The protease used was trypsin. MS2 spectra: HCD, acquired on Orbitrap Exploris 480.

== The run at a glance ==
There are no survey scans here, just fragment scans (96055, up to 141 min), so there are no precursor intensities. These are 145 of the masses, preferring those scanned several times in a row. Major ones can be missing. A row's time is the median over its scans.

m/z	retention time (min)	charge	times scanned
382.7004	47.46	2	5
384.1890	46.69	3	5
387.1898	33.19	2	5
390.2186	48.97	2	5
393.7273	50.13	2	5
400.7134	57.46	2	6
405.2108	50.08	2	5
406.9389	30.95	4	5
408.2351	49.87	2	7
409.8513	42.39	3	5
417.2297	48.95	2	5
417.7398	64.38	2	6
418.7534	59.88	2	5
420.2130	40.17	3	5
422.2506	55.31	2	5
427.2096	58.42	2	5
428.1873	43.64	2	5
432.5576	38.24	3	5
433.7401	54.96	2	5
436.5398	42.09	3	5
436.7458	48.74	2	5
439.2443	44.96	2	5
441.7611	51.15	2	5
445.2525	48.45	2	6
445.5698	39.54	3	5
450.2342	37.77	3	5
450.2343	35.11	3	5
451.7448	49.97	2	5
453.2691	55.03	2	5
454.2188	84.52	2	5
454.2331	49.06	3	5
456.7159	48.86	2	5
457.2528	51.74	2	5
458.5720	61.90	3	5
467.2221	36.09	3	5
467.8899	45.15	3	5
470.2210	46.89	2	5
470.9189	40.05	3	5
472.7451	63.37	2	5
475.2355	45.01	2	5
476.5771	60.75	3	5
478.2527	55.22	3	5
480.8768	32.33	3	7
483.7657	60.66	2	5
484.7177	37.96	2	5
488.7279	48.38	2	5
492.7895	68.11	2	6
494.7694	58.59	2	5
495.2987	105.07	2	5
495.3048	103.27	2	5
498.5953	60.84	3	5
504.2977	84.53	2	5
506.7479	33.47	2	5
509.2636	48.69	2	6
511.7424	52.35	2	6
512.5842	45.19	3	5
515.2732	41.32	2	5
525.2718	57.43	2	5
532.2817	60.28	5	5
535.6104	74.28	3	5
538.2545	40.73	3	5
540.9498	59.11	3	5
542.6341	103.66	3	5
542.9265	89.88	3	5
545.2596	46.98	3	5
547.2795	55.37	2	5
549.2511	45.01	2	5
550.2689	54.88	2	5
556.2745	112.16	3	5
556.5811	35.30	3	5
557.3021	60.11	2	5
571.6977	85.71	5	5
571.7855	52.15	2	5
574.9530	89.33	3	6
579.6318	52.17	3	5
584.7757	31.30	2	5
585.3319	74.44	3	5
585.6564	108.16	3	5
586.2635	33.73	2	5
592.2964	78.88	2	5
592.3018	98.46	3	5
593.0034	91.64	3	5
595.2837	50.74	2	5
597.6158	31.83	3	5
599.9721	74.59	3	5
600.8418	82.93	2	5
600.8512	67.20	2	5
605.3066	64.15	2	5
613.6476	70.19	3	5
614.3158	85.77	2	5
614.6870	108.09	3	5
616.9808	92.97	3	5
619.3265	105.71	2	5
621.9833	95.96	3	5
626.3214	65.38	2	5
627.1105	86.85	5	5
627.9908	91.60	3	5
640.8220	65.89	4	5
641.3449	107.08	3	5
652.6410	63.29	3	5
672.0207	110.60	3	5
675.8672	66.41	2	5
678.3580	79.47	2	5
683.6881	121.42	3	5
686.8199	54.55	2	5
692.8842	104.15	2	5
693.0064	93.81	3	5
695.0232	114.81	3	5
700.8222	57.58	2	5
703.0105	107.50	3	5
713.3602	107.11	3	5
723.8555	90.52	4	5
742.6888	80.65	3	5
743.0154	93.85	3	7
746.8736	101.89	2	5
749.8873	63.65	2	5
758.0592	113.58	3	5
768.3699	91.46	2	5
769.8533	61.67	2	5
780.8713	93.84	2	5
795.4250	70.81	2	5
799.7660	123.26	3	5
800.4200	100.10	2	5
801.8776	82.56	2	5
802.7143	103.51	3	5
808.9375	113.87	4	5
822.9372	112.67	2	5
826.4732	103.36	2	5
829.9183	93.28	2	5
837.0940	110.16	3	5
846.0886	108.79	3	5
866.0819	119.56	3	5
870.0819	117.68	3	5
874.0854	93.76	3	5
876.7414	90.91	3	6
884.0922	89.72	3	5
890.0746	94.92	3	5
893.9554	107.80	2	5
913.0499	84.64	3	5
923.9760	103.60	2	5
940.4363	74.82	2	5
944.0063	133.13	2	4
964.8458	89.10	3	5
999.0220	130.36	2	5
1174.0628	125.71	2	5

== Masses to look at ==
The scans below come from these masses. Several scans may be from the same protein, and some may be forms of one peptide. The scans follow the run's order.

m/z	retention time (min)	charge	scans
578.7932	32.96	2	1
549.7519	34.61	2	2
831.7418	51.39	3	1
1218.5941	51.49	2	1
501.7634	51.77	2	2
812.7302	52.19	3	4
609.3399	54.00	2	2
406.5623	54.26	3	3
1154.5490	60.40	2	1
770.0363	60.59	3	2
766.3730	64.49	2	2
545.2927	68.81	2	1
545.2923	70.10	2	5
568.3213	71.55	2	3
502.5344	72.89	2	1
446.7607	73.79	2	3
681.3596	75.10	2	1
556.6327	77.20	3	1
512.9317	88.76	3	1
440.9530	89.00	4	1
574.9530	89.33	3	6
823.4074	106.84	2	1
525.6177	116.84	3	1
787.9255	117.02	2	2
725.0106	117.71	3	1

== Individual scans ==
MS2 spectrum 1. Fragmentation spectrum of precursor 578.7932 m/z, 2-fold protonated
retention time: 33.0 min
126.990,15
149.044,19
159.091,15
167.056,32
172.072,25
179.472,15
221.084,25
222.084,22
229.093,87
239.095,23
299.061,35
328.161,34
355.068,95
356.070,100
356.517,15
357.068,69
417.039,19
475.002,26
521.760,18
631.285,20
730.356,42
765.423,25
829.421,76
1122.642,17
Sequence: NGGVVVM[Oxidation]HEAK - 0.99
Fragment ions:
b(2) 172.072
b(3) 229.093
b(4) 328.161
y(5) 631.285
y(6) 730.356
y(7)-CH4SO 765.423
y(7) 829.421

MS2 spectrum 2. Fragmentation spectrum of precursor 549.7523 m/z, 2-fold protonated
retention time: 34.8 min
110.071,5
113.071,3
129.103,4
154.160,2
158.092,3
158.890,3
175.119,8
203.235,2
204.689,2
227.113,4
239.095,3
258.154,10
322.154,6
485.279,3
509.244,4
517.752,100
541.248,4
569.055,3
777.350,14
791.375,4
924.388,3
Sequence: not identified

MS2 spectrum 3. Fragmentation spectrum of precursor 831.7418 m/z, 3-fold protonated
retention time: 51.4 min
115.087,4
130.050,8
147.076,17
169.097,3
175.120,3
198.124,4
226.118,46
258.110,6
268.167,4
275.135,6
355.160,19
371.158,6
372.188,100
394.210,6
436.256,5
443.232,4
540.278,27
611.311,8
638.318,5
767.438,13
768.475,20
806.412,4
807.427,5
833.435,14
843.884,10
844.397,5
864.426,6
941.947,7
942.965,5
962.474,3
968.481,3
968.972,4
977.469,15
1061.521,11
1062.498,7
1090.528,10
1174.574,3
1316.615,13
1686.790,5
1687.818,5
Sequence: KGYDQANK[Carbamidomethyl]QPEPGSEPVAPAPQQ - 0.20; else K[Carbamidomethyl]GYDQANKQPEPGSEPVAPAPQQ - 0.15
Positional isomers that this scan does not fully resolve.
Fragment ions (top candidate):
y(1)-NH3 130.050
y(1) 147.076
b(2)-NH3 169.097
internal QP-CO 198.124
internal QP 226.118
y(2)-NH3 258.110
internal PVA 268.167
y(2) 275.135
y(3)-NH3 355.160
internal EPGS 371.158
y(3) 372.188
internal PAPQ 394.210
internal PVAPA 436.256
y(4) 443.232
y(5) 540.278
y(6) 611.311
y(8) 807.427
b(15)++ 843.884
b(17)++ 941.947
y(18)-NH3++ 942.965
b(8) 962.474
b(18)-H2O++ 968.481
b(18)-NH3++ 968.972
b(18)++ 977.469
b(20)++ 1061.521
b(9) 1090.528
b(11) 1316.615
b(15) 1686.790

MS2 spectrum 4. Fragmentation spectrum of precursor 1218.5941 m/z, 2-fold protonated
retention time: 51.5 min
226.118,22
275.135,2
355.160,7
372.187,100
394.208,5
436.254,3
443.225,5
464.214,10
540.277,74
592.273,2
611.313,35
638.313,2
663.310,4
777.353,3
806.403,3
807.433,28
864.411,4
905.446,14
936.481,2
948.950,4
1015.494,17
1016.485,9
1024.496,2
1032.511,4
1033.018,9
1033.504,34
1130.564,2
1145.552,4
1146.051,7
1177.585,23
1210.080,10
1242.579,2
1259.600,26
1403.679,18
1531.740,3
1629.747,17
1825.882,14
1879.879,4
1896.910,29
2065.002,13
Sequence: KGYDQANKQPEPGSEPVAPAPQQ - 0.99
Fragment ions:
internal QP 226.118
y(2) 275.135
y(3)-NH3 355.160
y(3) 372.187
internal PAPQ 394.208
internal PVAPA 436.254
y(4) 443.225
b(4) 464.214
y(5) 540.277
b(5) 592.273
y(6) 611.313
b(6) 663.310
b(7) 777.353
y(8) 807.433
b(8) 905.446
y(9) 936.481
b(18)++ 948.950
b(9)-H2O 1015.494
b(9)-NH3 1016.485
b(20)-NH3++ 1024.496
b(9) 1033.504
b(10) 1130.564
b(22)++ 1145.552
b(22)++ 13C 1146.051
y(12) 1177.585
precursor-NH3++ 1210.080
b(11)-NH3 1242.579
b(11) 1259.600
y(14) 1403.679
y(15) 1531.740
b(15) 1629.747
b(17) 1825.882
b(18)-NH3 1879.879
b(18) 1896.910
b(20) 2065.002

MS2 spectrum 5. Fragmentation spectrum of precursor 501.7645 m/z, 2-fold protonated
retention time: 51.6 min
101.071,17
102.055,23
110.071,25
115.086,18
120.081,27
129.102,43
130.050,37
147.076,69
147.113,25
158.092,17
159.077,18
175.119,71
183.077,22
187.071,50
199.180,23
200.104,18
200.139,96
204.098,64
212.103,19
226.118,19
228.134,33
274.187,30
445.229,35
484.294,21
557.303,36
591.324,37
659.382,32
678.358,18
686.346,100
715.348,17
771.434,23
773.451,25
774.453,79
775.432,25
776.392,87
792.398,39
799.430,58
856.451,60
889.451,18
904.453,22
Sequence: RIDTAELGQ - 0.80; else RLDTAELGQ - 0.15
I/L variants: identical fragment masses.
Fragment ions (top candidate):
imm Q 101.071
imm E 102.055
y(1)-NH3 130.050
y(1) 147.076
y(2)-NH3 187.071
y(2) 204.098
b(5) 557.303
b(6) 686.346
a(7) 771.434
b(7) 799.430
b(8) 856.451

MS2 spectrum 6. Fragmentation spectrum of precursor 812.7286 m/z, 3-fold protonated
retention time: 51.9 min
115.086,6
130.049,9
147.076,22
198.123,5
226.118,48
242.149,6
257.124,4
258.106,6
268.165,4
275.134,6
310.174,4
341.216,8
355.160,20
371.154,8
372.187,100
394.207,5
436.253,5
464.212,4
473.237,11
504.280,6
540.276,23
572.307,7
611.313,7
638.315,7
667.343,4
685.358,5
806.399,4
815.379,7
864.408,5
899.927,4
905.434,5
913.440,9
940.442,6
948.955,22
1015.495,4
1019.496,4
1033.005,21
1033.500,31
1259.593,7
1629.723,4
The same neutral mass as scan 4, at another charge and at about the same time. Shared peaks include scan 4's b(8), b(9), b(11), b(18)++, y(2), y(3), y(5) and y(6).
Sequence: KGYDQANKQPEPGSEPVAPAPQQ - 0.90
Fragment ions:
y(1)-NH3 130.049
y(1) 147.076
internal QP-CO 198.123
internal QP 226.118
y(2)-H2O 257.124
y(2)-NH3 258.106
internal PVA 268.165
y(2) 275.134
y(3)-NH3 355.160
internal EPGS 371.154
y(3) 372.187
internal PAPQ 394.207
internal PVAPA 436.253
b(4) 464.212
y(5) 540.276
y(6) 611.313
b(15)++ 815.379
b(8) 905.434
b(17)++ 913.440
b(18)-NH3++ 940.442
b(18)++ 948.955
b(9)-H2O 1015.495
b(20)++ 1033.005
b(9) 1033.500
b(11) 1259.593

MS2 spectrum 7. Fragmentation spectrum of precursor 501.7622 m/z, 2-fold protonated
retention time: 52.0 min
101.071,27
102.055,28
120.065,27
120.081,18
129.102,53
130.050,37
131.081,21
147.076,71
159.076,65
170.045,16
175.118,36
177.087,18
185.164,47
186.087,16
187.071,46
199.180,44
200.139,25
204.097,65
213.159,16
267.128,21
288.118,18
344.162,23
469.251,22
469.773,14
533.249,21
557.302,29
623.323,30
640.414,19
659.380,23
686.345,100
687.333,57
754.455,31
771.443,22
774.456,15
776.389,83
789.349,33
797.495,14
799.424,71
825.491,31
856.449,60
Sequence: RIDTAELGQ - 0.80; else RLDTAELGQ - 0.15
I/L variants: identical fragment masses.
Fragment ions (top candidate):
imm Q 101.071
imm E 102.055
y(1)-NH3 130.050
y(1) 147.076
y(2)-H2O 186.087
y(2)-NH3 187.071
y(2) 204.097
internal DTA 288.118
b(5) 557.302
b(6) 686.345
b(7) 799.424
b(8) 856.449

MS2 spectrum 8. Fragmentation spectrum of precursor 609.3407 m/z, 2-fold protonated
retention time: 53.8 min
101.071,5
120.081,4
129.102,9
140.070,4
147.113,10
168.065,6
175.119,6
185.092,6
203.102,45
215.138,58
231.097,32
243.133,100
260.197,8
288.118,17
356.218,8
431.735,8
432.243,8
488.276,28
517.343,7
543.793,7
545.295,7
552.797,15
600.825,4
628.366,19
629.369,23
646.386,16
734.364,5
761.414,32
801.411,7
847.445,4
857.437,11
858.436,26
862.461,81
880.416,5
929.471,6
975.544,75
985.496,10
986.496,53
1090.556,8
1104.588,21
Sequence: IEITDETLRK - 0.99
Fragment ions:
y(1)-H2O 129.102
y(1) 147.113
a(2) 215.138
b(2) 243.133
b(3) 356.218
y(7)++ 431.735
y(8)++ 488.276
y(4) 517.343
y(9)-H2O++ 543.793
y(9)++ 552.797
precursor-NH3++ 600.825
y(5) 646.386
y(6) 761.414
y(7) 862.461
y(8) 975.544
y(9) 1104.588
Probable co-eluting peptide: TEGAGGDPVGDLK, charge 2, m/z 608.30; its peaks: b(2) 231.097, y(2) 260.197, b(3) 288.118, y(4) 432.243, y(6) 628.366, y(9) 857.437, y(11) 985.496

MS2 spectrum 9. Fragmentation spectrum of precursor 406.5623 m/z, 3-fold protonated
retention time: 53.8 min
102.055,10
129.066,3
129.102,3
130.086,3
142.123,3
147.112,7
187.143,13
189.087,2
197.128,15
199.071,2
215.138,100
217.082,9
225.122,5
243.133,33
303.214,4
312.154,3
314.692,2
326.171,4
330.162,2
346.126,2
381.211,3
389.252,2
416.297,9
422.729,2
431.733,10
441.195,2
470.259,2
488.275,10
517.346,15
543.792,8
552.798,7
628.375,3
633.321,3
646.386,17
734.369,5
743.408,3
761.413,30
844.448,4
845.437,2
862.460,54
The same neutral mass as scan 8, in a different charge state and at about the same time. Shared peaks include scan 8's y(1), y(4), y(5), y(6), y(7), y(7)++, y(8)++ and y(9)++.
Sequence: IEITDETLRK - 0.99
Fragment ions:
imm E 102.055
y(1)-H2O 129.102
y(1)-NH3 130.086
y(1) 147.112
internal TD-CO 189.087
internal TD-H2O 199.071
a(2) 215.138
internal TD 217.082
b(2)-H2O 225.122
b(2) 243.133
y(2) 303.214
internal ITD-H2O 312.154
y(5)-H2O++ 314.692
internal ITD 330.162
internal TDE 346.126
y(6)++ 381.211
y(3) 416.297
y(7)-H2O++ 422.729
y(7)++ 431.733
y(8)++ 488.275
y(4) 517.346
y(9)-H2O++ 543.792
y(9)++ 552.798
y(5)-H2O 628.375
y(5) 646.386
y(6)-H2O 743.408
y(6) 761.413
y(7)-H2O 844.448
y(7)-NH3 845.437
y(7) 862.460

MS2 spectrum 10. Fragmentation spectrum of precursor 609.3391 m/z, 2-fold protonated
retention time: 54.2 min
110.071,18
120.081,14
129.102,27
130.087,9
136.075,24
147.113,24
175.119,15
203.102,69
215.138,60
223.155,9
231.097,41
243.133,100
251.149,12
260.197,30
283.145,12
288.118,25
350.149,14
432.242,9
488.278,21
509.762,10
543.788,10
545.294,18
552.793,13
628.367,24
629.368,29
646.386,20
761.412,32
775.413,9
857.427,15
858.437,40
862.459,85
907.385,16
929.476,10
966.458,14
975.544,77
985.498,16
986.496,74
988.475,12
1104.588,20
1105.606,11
Same neutral mass as scan 9, in a different charge state and at about the same time. Recurring here: scan 9's b(2), y(1), y(5), y(6), y(7), y(8)++ and y(9)++.
Sequence: IEITDETLRK - 0.99
Fragment ions:
y(1)-H2O 129.102
y(1)-NH3 130.087
y(1) 147.113
a(2) 215.138
b(2) 243.133
y(8)++ 488.278
y(9)-H2O++ 543.788
y(9)++ 552.793
y(5)-NH3 629.368
y(5) 646.386
y(6) 761.412
y(7) 862.459
y(8) 975.544
y(9) 1104.588
Probable co-eluting peptide: TEGAGGDPVGDLK, charge 2, m/z 608.30; its peaks: b(2) 231.097, y(2) 260.197, b(3) 288.118, y(4) 432.242, y(6) 628.367, y(11) 985.498

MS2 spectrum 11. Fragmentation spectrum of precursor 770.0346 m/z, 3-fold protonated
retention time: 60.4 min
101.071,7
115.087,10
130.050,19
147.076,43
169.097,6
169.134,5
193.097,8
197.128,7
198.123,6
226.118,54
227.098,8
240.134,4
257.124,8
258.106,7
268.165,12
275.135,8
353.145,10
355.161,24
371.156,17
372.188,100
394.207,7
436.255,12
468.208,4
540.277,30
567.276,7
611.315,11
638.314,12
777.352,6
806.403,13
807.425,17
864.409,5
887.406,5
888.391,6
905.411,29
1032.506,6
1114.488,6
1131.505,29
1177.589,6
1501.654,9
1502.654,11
Relative to scan 6, this peptide measures about 128.08 Da lighter. Recurring here: that scan's y(1), y(2), y(3), y(5) and y(6). Moved by the same mass: that scan's b(8) to 777.352 (b(7) here), b(9) to 905.411 (b(8) here), b(11) to 1131.505 (b(10) here).
Sequence: GYDQANKQPEPGSEPVAPAPQQ - 0.90
Fragment ions:
imm Q 101.071
y(1)-NH3 130.050
y(1) 147.076
internal AP 169.097
internal PV-CO 169.134
a(2) 193.097
internal PV 197.128
internal QP-CO 198.123
internal QP 226.118
internal APA 240.134
y(2)-H2O 257.124
y(2)-NH3 258.106
internal PVA 268.165
y(2) 275.135
y(3)-NH3 355.161
internal EPGS 371.156
y(3) 372.188
internal PAPQ 394.207
internal PVAPA 436.255
internal PEPGS 468.208
y(5) 540.277
internal PGSEPV 567.276
y(6) 611.315
b(7) 777.352
b(8)-H2O 887.406
b(8)-NH3 888.391
b(8) 905.411
b(10)-NH3 1114.488
b(10) 1131.505
y(12) 1177.589
b(14) 1501.654
b(14) 13C 1502.654

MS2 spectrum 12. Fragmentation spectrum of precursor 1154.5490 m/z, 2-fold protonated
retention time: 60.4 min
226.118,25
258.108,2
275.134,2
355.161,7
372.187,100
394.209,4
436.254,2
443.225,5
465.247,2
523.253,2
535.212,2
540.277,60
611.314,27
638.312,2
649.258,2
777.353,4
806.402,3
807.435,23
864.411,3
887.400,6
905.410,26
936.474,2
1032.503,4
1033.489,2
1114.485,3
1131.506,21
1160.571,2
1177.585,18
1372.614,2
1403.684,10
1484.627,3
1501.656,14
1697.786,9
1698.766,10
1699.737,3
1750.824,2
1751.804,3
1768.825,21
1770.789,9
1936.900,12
Same neutral mass as scan 11, in a different charge state and at about the same time. Recurring here: scan 11's b(8), b(10), b(14), y(2), y(3), y(5), y(6) and y(12).
Sequence: GYDQANKQPEPGSEPVAPAPQQ - 0.99
Fragment ions:
internal QP 226.118
y(2)-NH3 258.108
y(2) 275.134
y(3)-NH3 355.161
y(3) 372.187
internal PAPQ 394.209
internal PVAPA 436.254
y(4) 443.225
y(5)-NH3 523.253
b(5) 535.212
y(5) 540.277
y(6) 611.314
b(6) 649.258
b(7) 777.353
y(8) 807.435
b(8)-H2O 887.400
b(8) 905.410
y(9) 936.474
b(10)-NH3 1114.485
b(10) 1131.506
y(12) 1177.585
b(13) 1372.614
y(14) 1403.684
b(14)-NH3 1484.627
b(14) 1501.656
b(16) 1697.786
b(17) 1768.825
b(19) 1936.900

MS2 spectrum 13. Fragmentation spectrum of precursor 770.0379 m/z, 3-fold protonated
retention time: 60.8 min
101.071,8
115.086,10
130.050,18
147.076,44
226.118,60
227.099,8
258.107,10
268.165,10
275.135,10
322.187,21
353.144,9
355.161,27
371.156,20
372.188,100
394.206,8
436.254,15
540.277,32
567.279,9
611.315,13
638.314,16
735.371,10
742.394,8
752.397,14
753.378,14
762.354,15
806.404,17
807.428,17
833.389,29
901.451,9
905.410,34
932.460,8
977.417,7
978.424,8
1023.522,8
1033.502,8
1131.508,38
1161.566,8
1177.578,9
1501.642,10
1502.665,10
Same neutral mass as scan 12, at another charge and at about the same time. The peaks in common include that scan's b(10), b(14), y(2), y(3), y(5), y(6), y(8) and y(12).
Sequence: GYDQANKQPEPGSEPVAPAPQQ - 0.90
Fragment ions:
imm Q 101.071
y(1)-NH3 130.050
y(1) 147.076
internal QP 226.118
y(2)-NH3 258.107
internal PVA 268.165
y(2) 275.135
y(3)-NH3 355.161
internal EPGS 371.156
y(3) 372.188
internal PAPQ 394.206
internal PVAPA 436.254
y(5) 540.277
internal PGSEPV 567.279
y(6) 611.315
y(8) 807.428
b(8) 905.410
b(10) 1131.508
y(12) 1177.578
b(14) 1501.642

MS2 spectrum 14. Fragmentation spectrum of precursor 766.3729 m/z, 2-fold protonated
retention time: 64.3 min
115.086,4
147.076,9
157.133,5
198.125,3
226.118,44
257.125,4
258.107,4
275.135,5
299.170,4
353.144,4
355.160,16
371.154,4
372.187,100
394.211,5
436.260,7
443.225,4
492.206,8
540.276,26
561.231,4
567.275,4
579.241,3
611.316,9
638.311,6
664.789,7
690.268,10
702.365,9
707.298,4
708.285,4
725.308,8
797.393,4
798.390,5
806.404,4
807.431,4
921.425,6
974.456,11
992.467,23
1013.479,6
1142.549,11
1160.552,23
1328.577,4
Compared with scan 11, the neutral mass is about 776.35 Da lighter. Recurring here: that scan's y(1), y(2), y(3), y(5) and y(6). Moved by the same mass: scan 11's b(10) to 355.160 (b(3) here), b(14) to 725.308 (b(7) here).
Sequence: QPEPGSEPVAPAPQQ - 0.99
Fragment ions:
y(1) 147.076
a(2) 198.125
b(2) 226.118
y(2)-H2O 257.125
y(2)-NH3 258.107
y(2) 275.135
b(3) 355.160
internal EPGS 371.154
y(3) 372.187
internal PAPQ 394.211
y(4) 443.225
b(5)-NH3 492.206
y(5) 540.276
internal PGSEPV 567.275
b(6)-NH3 579.241
y(6) 611.316
b(7)-H2O 707.298
b(7)-NH3 708.285
b(7) 725.308
y(8) 807.431
b(9) 921.425
b(10)-H2O 974.456
b(10) 992.467
b(12)-H2O 1142.549
b(12) 1160.552

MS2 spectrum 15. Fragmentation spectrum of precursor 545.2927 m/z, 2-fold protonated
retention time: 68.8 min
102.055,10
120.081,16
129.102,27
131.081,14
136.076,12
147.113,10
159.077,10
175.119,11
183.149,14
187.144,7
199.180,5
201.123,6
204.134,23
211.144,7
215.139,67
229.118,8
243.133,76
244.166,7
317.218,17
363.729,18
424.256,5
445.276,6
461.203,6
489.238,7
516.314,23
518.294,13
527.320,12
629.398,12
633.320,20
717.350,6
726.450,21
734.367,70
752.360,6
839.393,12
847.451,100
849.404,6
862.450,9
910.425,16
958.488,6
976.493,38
Compared with scan 10, the neutral mass is about 128.09 Da lighter. The peaks in common include that scan's b(2). Moved by the same mass: that scan's y(5) to 518.294 (y(4) here), y(6) to 633.320 (y(5) here), y(7) to 734.367 (y(6) here), y(8) to 847.451 (y(7) here), y(9) to 976.493 (y(8) here).
Sequence: IEITDETLR - 0.99
Fragment ions:
imm E 102.055
y(1) 175.119
a(2) 215.139
b(2) 243.133
y(4) 518.294
y(5) 633.320
y(6) 734.367
y(7) 847.451
y(8)-H2O 958.488
y(8) 976.493
Probable co-eluting peptide: SAYKPYEAPIAAAVGK, charge 3, m/z 545.96; its peaks: y(1) 147.113, b(2) 159.077, y(2) 204.134, y(5) 445.276, y(6) 516.314, y(7) 629.398, y(8) 726.450, b(7) 839.393, b(8) 910.425

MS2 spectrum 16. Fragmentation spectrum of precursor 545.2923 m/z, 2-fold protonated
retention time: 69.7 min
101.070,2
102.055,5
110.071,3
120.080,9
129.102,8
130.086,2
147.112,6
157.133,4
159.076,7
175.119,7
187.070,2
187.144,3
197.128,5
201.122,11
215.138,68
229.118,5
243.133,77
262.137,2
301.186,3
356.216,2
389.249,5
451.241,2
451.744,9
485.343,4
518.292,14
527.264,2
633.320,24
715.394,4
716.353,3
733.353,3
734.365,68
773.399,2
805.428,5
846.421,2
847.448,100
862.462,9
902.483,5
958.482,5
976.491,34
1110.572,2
Same precursor as scan 15. Recurring here: scan 15's b(2), y(1), y(4), y(5), y(6), y(7) and y(8).
Sequence: IEITDETLR - 0.99
Fragment ions:
imm E 102.055
y(1) 175.119
a(2) 215.138
b(2) 243.133
b(3) 356.216
y(3) 389.249
y(4) 518.292
y(5) 633.320
y(6)-H2O 716.353
y(6) 734.365
y(7) 847.448
y(8)-H2O 958.482
y(8) 976.491

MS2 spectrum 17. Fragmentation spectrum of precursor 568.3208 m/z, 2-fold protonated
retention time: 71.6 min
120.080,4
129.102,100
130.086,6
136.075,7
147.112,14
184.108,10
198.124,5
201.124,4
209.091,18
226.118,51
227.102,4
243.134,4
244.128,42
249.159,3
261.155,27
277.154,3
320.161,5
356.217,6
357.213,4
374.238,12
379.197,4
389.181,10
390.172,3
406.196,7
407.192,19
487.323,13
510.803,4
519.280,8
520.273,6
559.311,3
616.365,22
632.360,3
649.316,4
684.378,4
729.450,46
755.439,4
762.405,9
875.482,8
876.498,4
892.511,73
Sequence: DKYLELLNK - 0.99
Fragment ions:
y(1)-H2O 129.102
y(1)-NH3 130.086
imm Y 136.075
y(1) 147.112
b(2)-H2O 226.118
b(2)-NH3 227.102
internal LE 243.134
b(2) 244.128
internal YL-CO 249.159
y(2) 261.155
internal YL 277.154
internal LEL 356.217
y(3)-NH3 357.213
y(3) 374.238
a(3) 379.197
b(3)-H2O 389.181
internal YLE 406.196
b(3) 407.192
y(4) 487.323
y(8)++ 510.803
internal YLEL 519.280
b(4) 520.273
precursor-H2O++ 559.311
y(5) 616.365
b(5) 649.316
y(6) 729.450
b(6) 762.405
b(7) 875.482
y(7) 892.511

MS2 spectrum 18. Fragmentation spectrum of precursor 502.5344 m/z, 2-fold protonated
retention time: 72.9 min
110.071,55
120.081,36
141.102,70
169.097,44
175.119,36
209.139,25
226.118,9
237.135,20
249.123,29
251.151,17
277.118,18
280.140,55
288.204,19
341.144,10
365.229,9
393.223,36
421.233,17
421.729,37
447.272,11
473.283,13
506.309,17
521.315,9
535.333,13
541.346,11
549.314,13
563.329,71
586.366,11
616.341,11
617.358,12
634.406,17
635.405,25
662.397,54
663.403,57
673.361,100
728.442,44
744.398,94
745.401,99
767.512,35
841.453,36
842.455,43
Sequence: no peptide assigned
Some peaks fit a peptide that may have been co-isolated: AAHLLGVPAGDNVIR, charge 3, m/z 501.62; its peaks: y(1) 175.119, b(3) 280.140, y(2) 288.204, b(4) 393.223, b(5) 506.309, b(6) 563.329, y(5) 616.341, b(7) 662.397, y(6) 673.361, y(7) 744.398, y(8) 841.453

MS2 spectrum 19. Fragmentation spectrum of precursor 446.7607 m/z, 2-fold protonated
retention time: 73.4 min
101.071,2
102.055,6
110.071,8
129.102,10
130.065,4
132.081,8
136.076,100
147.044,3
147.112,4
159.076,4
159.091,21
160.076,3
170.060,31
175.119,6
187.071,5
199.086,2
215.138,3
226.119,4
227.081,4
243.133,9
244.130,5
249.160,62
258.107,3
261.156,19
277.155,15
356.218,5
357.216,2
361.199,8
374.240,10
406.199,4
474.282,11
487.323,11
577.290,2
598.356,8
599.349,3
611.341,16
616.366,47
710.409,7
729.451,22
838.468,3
Against scan 17, the neutral mass is about 243.12 Da lighter. The peaks in common include that scan's y(1), y(2), y(3), y(4), y(5) and y(6). Shifted by that mass: scan 17's b(4) to 277.155 (b(2) here), b(5) to 406.199 (b(3) here).
Sequence: YLELLNK - 0.99
Fragment ions:
imm E 102.055
y(1)-H2O 129.102
imm Y 136.076
y(1) 147.112
internal LE-CO 215.138
internal LE 243.133
y(2)-NH3 244.130
a(2) 249.160
y(2) 261.156
b(2) 277.155
internal LEL 356.218
y(3)-NH3 357.216
y(3) 374.240
b(3) 406.199
y(4) 487.323
y(5)-H2O 598.356
y(5) 616.366
y(6) 729.451
Probable co-eluting peptide: WGEEQVHIWR, charge 3, m/z 447.22; its peaks: y(1) 175.119, y(2) 361.199, y(3) 474.282, y(4) 611.341, y(5) 710.409, y(6) 838.468

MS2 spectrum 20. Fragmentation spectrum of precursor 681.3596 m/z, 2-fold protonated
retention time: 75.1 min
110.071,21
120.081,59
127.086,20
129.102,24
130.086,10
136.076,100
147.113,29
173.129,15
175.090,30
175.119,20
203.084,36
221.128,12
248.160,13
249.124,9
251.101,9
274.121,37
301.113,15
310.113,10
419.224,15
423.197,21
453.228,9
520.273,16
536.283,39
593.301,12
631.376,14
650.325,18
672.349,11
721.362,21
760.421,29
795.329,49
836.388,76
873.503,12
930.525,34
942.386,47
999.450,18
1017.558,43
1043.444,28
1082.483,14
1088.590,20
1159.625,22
Sequence: AMAASGIEGNLSIK - 0.99
Fragment ions:
y(1)-H2O 129.102
y(1)-NH3 130.086
y(1) 147.113
a(2) 175.090
b(2) 203.084
b(3) 274.121
internal EGN 301.113
y(11)-NH3++ 536.283
y(6) 631.376
precursor-H2O++ 672.349
y(7) 760.421
y(8) 873.503
y(9) 930.525
y(10) 1017.558
y(11) 1088.590
y(12) 1159.625
Probable co-eluting peptide: HGDLIGGADYTFDC[Carbamidomethyl]TGNTK, charge 3, m/z 681.30; its peaks: y(2) 248.160, b(3) 310.113, y(4) 419.224, b(4) 423.197, y(5) 520.273, b(6) 593.301, b(7) 650.325, b(8) 721.362, y(7) 795.329, b(9) 836.388, b(10) 999.450, y(9) 1043.444

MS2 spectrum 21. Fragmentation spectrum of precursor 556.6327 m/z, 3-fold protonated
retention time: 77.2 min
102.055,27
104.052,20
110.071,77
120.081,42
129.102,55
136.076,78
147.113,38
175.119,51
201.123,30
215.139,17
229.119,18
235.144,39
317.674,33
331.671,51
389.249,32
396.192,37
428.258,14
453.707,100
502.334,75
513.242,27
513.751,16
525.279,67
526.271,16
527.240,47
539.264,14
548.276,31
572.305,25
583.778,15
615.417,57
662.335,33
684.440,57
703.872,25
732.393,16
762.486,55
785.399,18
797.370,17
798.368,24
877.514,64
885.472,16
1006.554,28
Sequence: RPVGDHEDFLLTLR - 0.99
Fragment ions:
imm E 102.055
imm H 110.071
imm F 120.081
y(1) 175.119
internal LT 215.139
b(6)++ 331.671
y(3) 389.249
b(7)++ 396.192
b(8)++ 453.707
y(4) 502.334
b(5) 525.279
b(9)++ 527.240
y(9)++ 572.305
b(10)++ 583.778
y(5) 615.417
b(6) 662.335
y(6) 762.486
y(7) 877.514
y(8) 1006.554

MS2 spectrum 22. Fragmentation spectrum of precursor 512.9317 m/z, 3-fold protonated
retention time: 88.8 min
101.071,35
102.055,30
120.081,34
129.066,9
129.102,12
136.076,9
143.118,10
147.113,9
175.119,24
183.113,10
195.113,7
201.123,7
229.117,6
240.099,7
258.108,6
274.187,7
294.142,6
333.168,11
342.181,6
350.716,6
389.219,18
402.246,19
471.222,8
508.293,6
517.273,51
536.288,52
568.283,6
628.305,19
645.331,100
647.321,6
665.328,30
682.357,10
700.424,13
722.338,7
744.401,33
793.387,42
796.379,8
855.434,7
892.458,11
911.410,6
Sequence: PPPPFEQVQDQVR - 0.99
Fragment ions:
imm Q 101.071
imm E 102.055
imm F 120.081
y(1) 175.119
b(2) 195.113
internal EQ-H2O 240.099
internal EQ 258.108
y(2) 274.187
internal PPF 342.181
b(4) 389.219
y(3) 402.246
internal PPFE 471.222
a(5) 508.293
y(4) 517.273
b(5) 536.288
y(5)-NH3 628.305
y(5) 645.331
b(6)-H2O 647.321
b(6) 665.328
y(6) 744.401
b(7) 793.387
y(7)-NH3 855.434
b(8) 892.458

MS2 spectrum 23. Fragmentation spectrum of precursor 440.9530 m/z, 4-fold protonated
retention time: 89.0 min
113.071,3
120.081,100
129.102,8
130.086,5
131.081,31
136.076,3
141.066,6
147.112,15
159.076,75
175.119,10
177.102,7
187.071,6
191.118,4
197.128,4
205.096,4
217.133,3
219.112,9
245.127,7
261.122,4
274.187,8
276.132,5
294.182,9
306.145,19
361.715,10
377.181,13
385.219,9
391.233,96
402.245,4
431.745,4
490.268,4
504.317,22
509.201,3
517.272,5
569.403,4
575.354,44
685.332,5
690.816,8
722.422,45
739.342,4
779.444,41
Relative to scan 22, this peptide measures about 224.01 Da heavier. Shared peaks include that scan's y(1), y(2), y(3) and y(4).
Sequence: DAPPPPFEQVQDQVR and a calcium ion in place of two protons (+37.947 Da), position not fixed by the fragments - 0.75
Fragment ions:
imm F 120.081
a(2) 159.076
y(1) 175.119
b(2) 187.071
y(2) 274.187
y(3)-NH3 385.219
y(3) 402.245
y(4) 517.272
y(11)++ 690.816
y(12)++ 739.342

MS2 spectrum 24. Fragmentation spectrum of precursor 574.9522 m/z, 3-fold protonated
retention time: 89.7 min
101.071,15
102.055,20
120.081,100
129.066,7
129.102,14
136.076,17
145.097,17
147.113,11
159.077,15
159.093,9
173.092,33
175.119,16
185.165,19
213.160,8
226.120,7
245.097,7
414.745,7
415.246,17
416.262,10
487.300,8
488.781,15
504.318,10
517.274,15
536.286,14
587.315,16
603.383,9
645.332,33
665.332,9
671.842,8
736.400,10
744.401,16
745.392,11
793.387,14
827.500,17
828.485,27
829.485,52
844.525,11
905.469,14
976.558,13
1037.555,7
Relative to scan 22, this peptide measures about 186.06 Da heavier. Shared peaks include that scan's y(1), y(4), y(5) and y(6).
Sequence: DAPPPPFEQVQDQVR - 0.90
Fragment ions:
imm Q 101.071
imm E 102.055
imm F 120.081
a(2) 159.077
y(1) 175.119
y(4) 517.274
internal PPPPF 536.286
y(5) 645.332
internal PPPPFE 665.332
y(11)++ 671.842
y(6) 744.401

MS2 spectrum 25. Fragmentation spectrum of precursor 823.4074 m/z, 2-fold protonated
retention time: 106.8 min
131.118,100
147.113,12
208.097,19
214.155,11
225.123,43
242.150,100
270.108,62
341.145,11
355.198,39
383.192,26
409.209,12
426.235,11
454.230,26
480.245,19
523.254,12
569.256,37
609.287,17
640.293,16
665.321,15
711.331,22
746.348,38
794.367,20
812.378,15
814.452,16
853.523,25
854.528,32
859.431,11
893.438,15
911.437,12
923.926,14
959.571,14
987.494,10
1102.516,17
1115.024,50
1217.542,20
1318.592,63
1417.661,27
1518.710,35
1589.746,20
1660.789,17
Sequence: unknown
Some peaks fit a peptide that may have been co-isolated: LQPGDIADAATVTDDQIHEAFDK, charge 3, m/z 824.06; its peaks: y(1) 147.113, b(2) 242.150, y(3) 409.209, y(4) 480.245, y(5) 609.287, y(6) 746.348, y(7) 859.431, y(8) 987.494, y(9) 1102.516, y(10) 1217.542, y(11) 1318.592, y(12) 1417.661, y(13) 1518.710, y(14) 1589.746, y(15) 1660.789

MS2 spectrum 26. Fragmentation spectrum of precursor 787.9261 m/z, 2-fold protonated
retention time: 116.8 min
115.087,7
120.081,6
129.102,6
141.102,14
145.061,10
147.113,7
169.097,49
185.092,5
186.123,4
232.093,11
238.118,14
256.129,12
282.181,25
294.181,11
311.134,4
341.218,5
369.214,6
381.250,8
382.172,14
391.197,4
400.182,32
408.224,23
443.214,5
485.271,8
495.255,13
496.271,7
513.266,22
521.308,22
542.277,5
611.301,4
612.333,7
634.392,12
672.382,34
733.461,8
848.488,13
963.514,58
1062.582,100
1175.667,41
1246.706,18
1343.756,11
Sequence: SGSPAIVDDVILNFK - 0.99
Fragment ions:
imm F 120.081
y(1)-H2O 129.102
internal PA-CO 141.102
b(2) 145.061
y(1) 147.113
internal PA 169.097
internal SP 185.092
b(3) 232.093
internal SPA-H2O 238.118
internal SPA 256.129
internal PAI 282.181
y(2) 294.181
b(4)-H2O 311.134
internal ILN 341.218
internal SPAI 369.214
internal PAIV 381.250
b(5)-H2O 382.172
y(3)-NH3 391.197
b(5) 400.182
y(3) 408.224
internal IVDD 443.214
a(6) 485.271
b(6)-H2O 495.255
b(6) 513.266
y(4) 521.308
internal PAIVDD 611.301
b(7) 612.333
y(5) 634.392
y(12)++ 672.382
y(6) 733.461
y(7) 848.488
y(8) 963.514
y(9) 1062.582
y(10) 1175.667
y(11) 1246.706
y(12) 1343.756

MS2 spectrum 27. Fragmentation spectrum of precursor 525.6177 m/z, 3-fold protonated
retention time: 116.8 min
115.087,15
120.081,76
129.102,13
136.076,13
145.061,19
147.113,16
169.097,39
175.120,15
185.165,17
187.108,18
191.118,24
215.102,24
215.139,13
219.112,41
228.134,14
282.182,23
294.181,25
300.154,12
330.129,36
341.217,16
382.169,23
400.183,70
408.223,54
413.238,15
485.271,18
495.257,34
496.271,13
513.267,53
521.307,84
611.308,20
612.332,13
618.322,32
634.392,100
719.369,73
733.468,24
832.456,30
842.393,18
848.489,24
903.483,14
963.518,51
The same neutral mass as scan 26, at another charge and at about the same time. Shared peaks include scan 26's y(1), y(2), y(3), y(4), y(5), y(6), y(7) and y(8).
Sequence: SGSPAIVDDVILNFK - 0.99
Fragment ions:
imm F 120.081
y(1)-H2O 129.102
b(2) 145.061
y(1) 147.113
internal PA 169.097
internal VD-CO 187.108
internal VD 215.102
internal LN 228.134
internal PAI 282.182
y(2) 294.181
internal VDD 330.129
internal ILN 341.217
b(5)-H2O 382.169
b(5) 400.183
y(3) 408.223
a(6) 485.271
b(6)-H2O 495.257
b(6) 513.267
y(4) 521.307
internal PAIVDD 611.308
b(7) 612.332
y(5) 634.392
y(6) 733.468
b(9) 842.393
y(7) 848.489
y(8) 963.518

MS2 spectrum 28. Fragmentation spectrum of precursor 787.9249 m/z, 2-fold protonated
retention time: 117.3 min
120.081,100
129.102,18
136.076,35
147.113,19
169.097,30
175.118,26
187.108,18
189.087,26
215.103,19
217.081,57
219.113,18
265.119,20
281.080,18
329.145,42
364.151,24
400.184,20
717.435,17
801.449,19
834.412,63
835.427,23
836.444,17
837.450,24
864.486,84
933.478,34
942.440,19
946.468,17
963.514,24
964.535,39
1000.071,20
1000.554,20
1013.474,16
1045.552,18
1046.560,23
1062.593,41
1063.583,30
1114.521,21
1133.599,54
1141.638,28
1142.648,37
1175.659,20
Same precursor as scan 26 and at about the same time. The peaks in common include scan 26's b(5), y(1), y(8), y(9) and y(10).
Sequence: SGSPAIVDDVILNFK - 0.90
Fragment ions:
imm F 120.081
y(1)-H2O 129.102
y(1) 147.113
b(4) 329.145
b(5) 400.184
y(8) 963.514
y(9)-NH3 1045.552
y(9)-NH3 13C 1046.560
y(9) 1062.593
y(10) 1175.659

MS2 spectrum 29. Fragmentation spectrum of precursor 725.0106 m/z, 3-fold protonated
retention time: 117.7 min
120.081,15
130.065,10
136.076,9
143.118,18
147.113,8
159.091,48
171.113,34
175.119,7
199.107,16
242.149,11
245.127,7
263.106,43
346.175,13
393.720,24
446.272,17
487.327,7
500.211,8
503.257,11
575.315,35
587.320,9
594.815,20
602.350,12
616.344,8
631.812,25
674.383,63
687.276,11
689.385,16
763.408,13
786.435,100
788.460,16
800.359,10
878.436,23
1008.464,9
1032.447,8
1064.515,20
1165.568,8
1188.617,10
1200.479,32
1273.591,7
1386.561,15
Sequence: FEAEHDLADGDWIVEAISR - 0.90
Fragment ions:
imm F 120.081
imm W 159.091
y(1) 175.119
y(2)-NH3 245.127
y(4) 446.272
y(5) 575.315
y(6) 674.383
b(11) 1200.479
b(12) 1386.561

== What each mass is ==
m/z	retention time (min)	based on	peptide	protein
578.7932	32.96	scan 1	NGGVVVM[Oxidation]HEAK	fixH1
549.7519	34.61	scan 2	no label	-
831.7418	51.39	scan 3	KGYDQANK[Carbamidomethyl]QPEPGSEPVAPAPQQ (only a guess)	Parvulin-like PPIase (Q1MB98), if the peptide is right
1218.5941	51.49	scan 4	KGYDQANKQPEPGSEPVAPAPQQ	Parvulin-like PPIase (Q1MB98)
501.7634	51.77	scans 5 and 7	RIDTAELGQ (I or L uncertain)	fixH1
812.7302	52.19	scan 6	KGYDQANKQPEPGSEPVAPAPQQ	Parvulin-like PPIase (Q1MB98)
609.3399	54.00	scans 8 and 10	IEITDETLRK	Parvulin-like PPIase (Q1MB98)
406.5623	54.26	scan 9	IEITDETLRK	Parvulin-like PPIase (Q1MB98)
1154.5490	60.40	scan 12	GYDQANKQPEPGSEPVAPAPQQ	Parvulin-like PPIase (Q1MB98)
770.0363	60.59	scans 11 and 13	GYDQANKQPEPGSEPVAPAPQQ	Parvulin-like PPIase (Q1MB98)
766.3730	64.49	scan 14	QPEPGSEPVAPAPQQ	Parvulin-like PPIase (Q1MB98)
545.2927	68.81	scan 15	IEITDETLR	Parvulin-like PPIase (Q1MB98)
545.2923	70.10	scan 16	IEITDETLR	Parvulin-like PPIase (Q1MB98)
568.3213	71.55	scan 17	DKYLELLNK	Parvulin-like PPIase (Q1MB98)
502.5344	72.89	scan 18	no label	-
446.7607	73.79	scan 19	YLELLNK	Parvulin-like PPIase (Q1MB98)
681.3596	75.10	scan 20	AMAASGIEGNLSIK	fixH1
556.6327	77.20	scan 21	RPVGDHEDFLLTLR	fixH1
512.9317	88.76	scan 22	PPPPFEQVQDQVR	Parvulin-like PPIase (Q1MB98)
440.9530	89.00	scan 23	DAPPPPFEQVQDQVR with a calcium ion in place of two protons (+37.947 Da); the site is not settled (uncertain)	Parvulin-like PPIase (Q1MB98), if the peptide is right
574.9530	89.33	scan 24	DAPPPPFEQVQDQVR	Parvulin-like PPIase (Q1MB98)
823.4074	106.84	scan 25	no label	-
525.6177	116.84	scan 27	SGSPAIVDDVILNFK	fixH1
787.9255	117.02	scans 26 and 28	SGSPAIVDDVILNFK	fixH1
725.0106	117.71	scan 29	FEAEHDLADGDWIVEAISR	fixH1

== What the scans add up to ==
- Scans 1, 5, 7, 20, 21, 26, 27, 28 and 29: 6 peptides of Nitrogen fixation cation transport protein FixH (fixH1, Q1M7U5, Rhizobium johnstonii). These scans cover residues 63-76, 88-116 and 123-161 of its 161 residues.
- Scans 4, 6, 8, 9, 10, 11, 12, 13, 14, 15, 16, 17, 19, 22 and 24: 9 peptides of Parvulin-like PPIase (RL4297, Q1MB98, Rhizobium johnstonii). These scans cover residues 227-241, 247-255 and 262-293 of its 293 residues. Scans 3 and 23 may belong here too.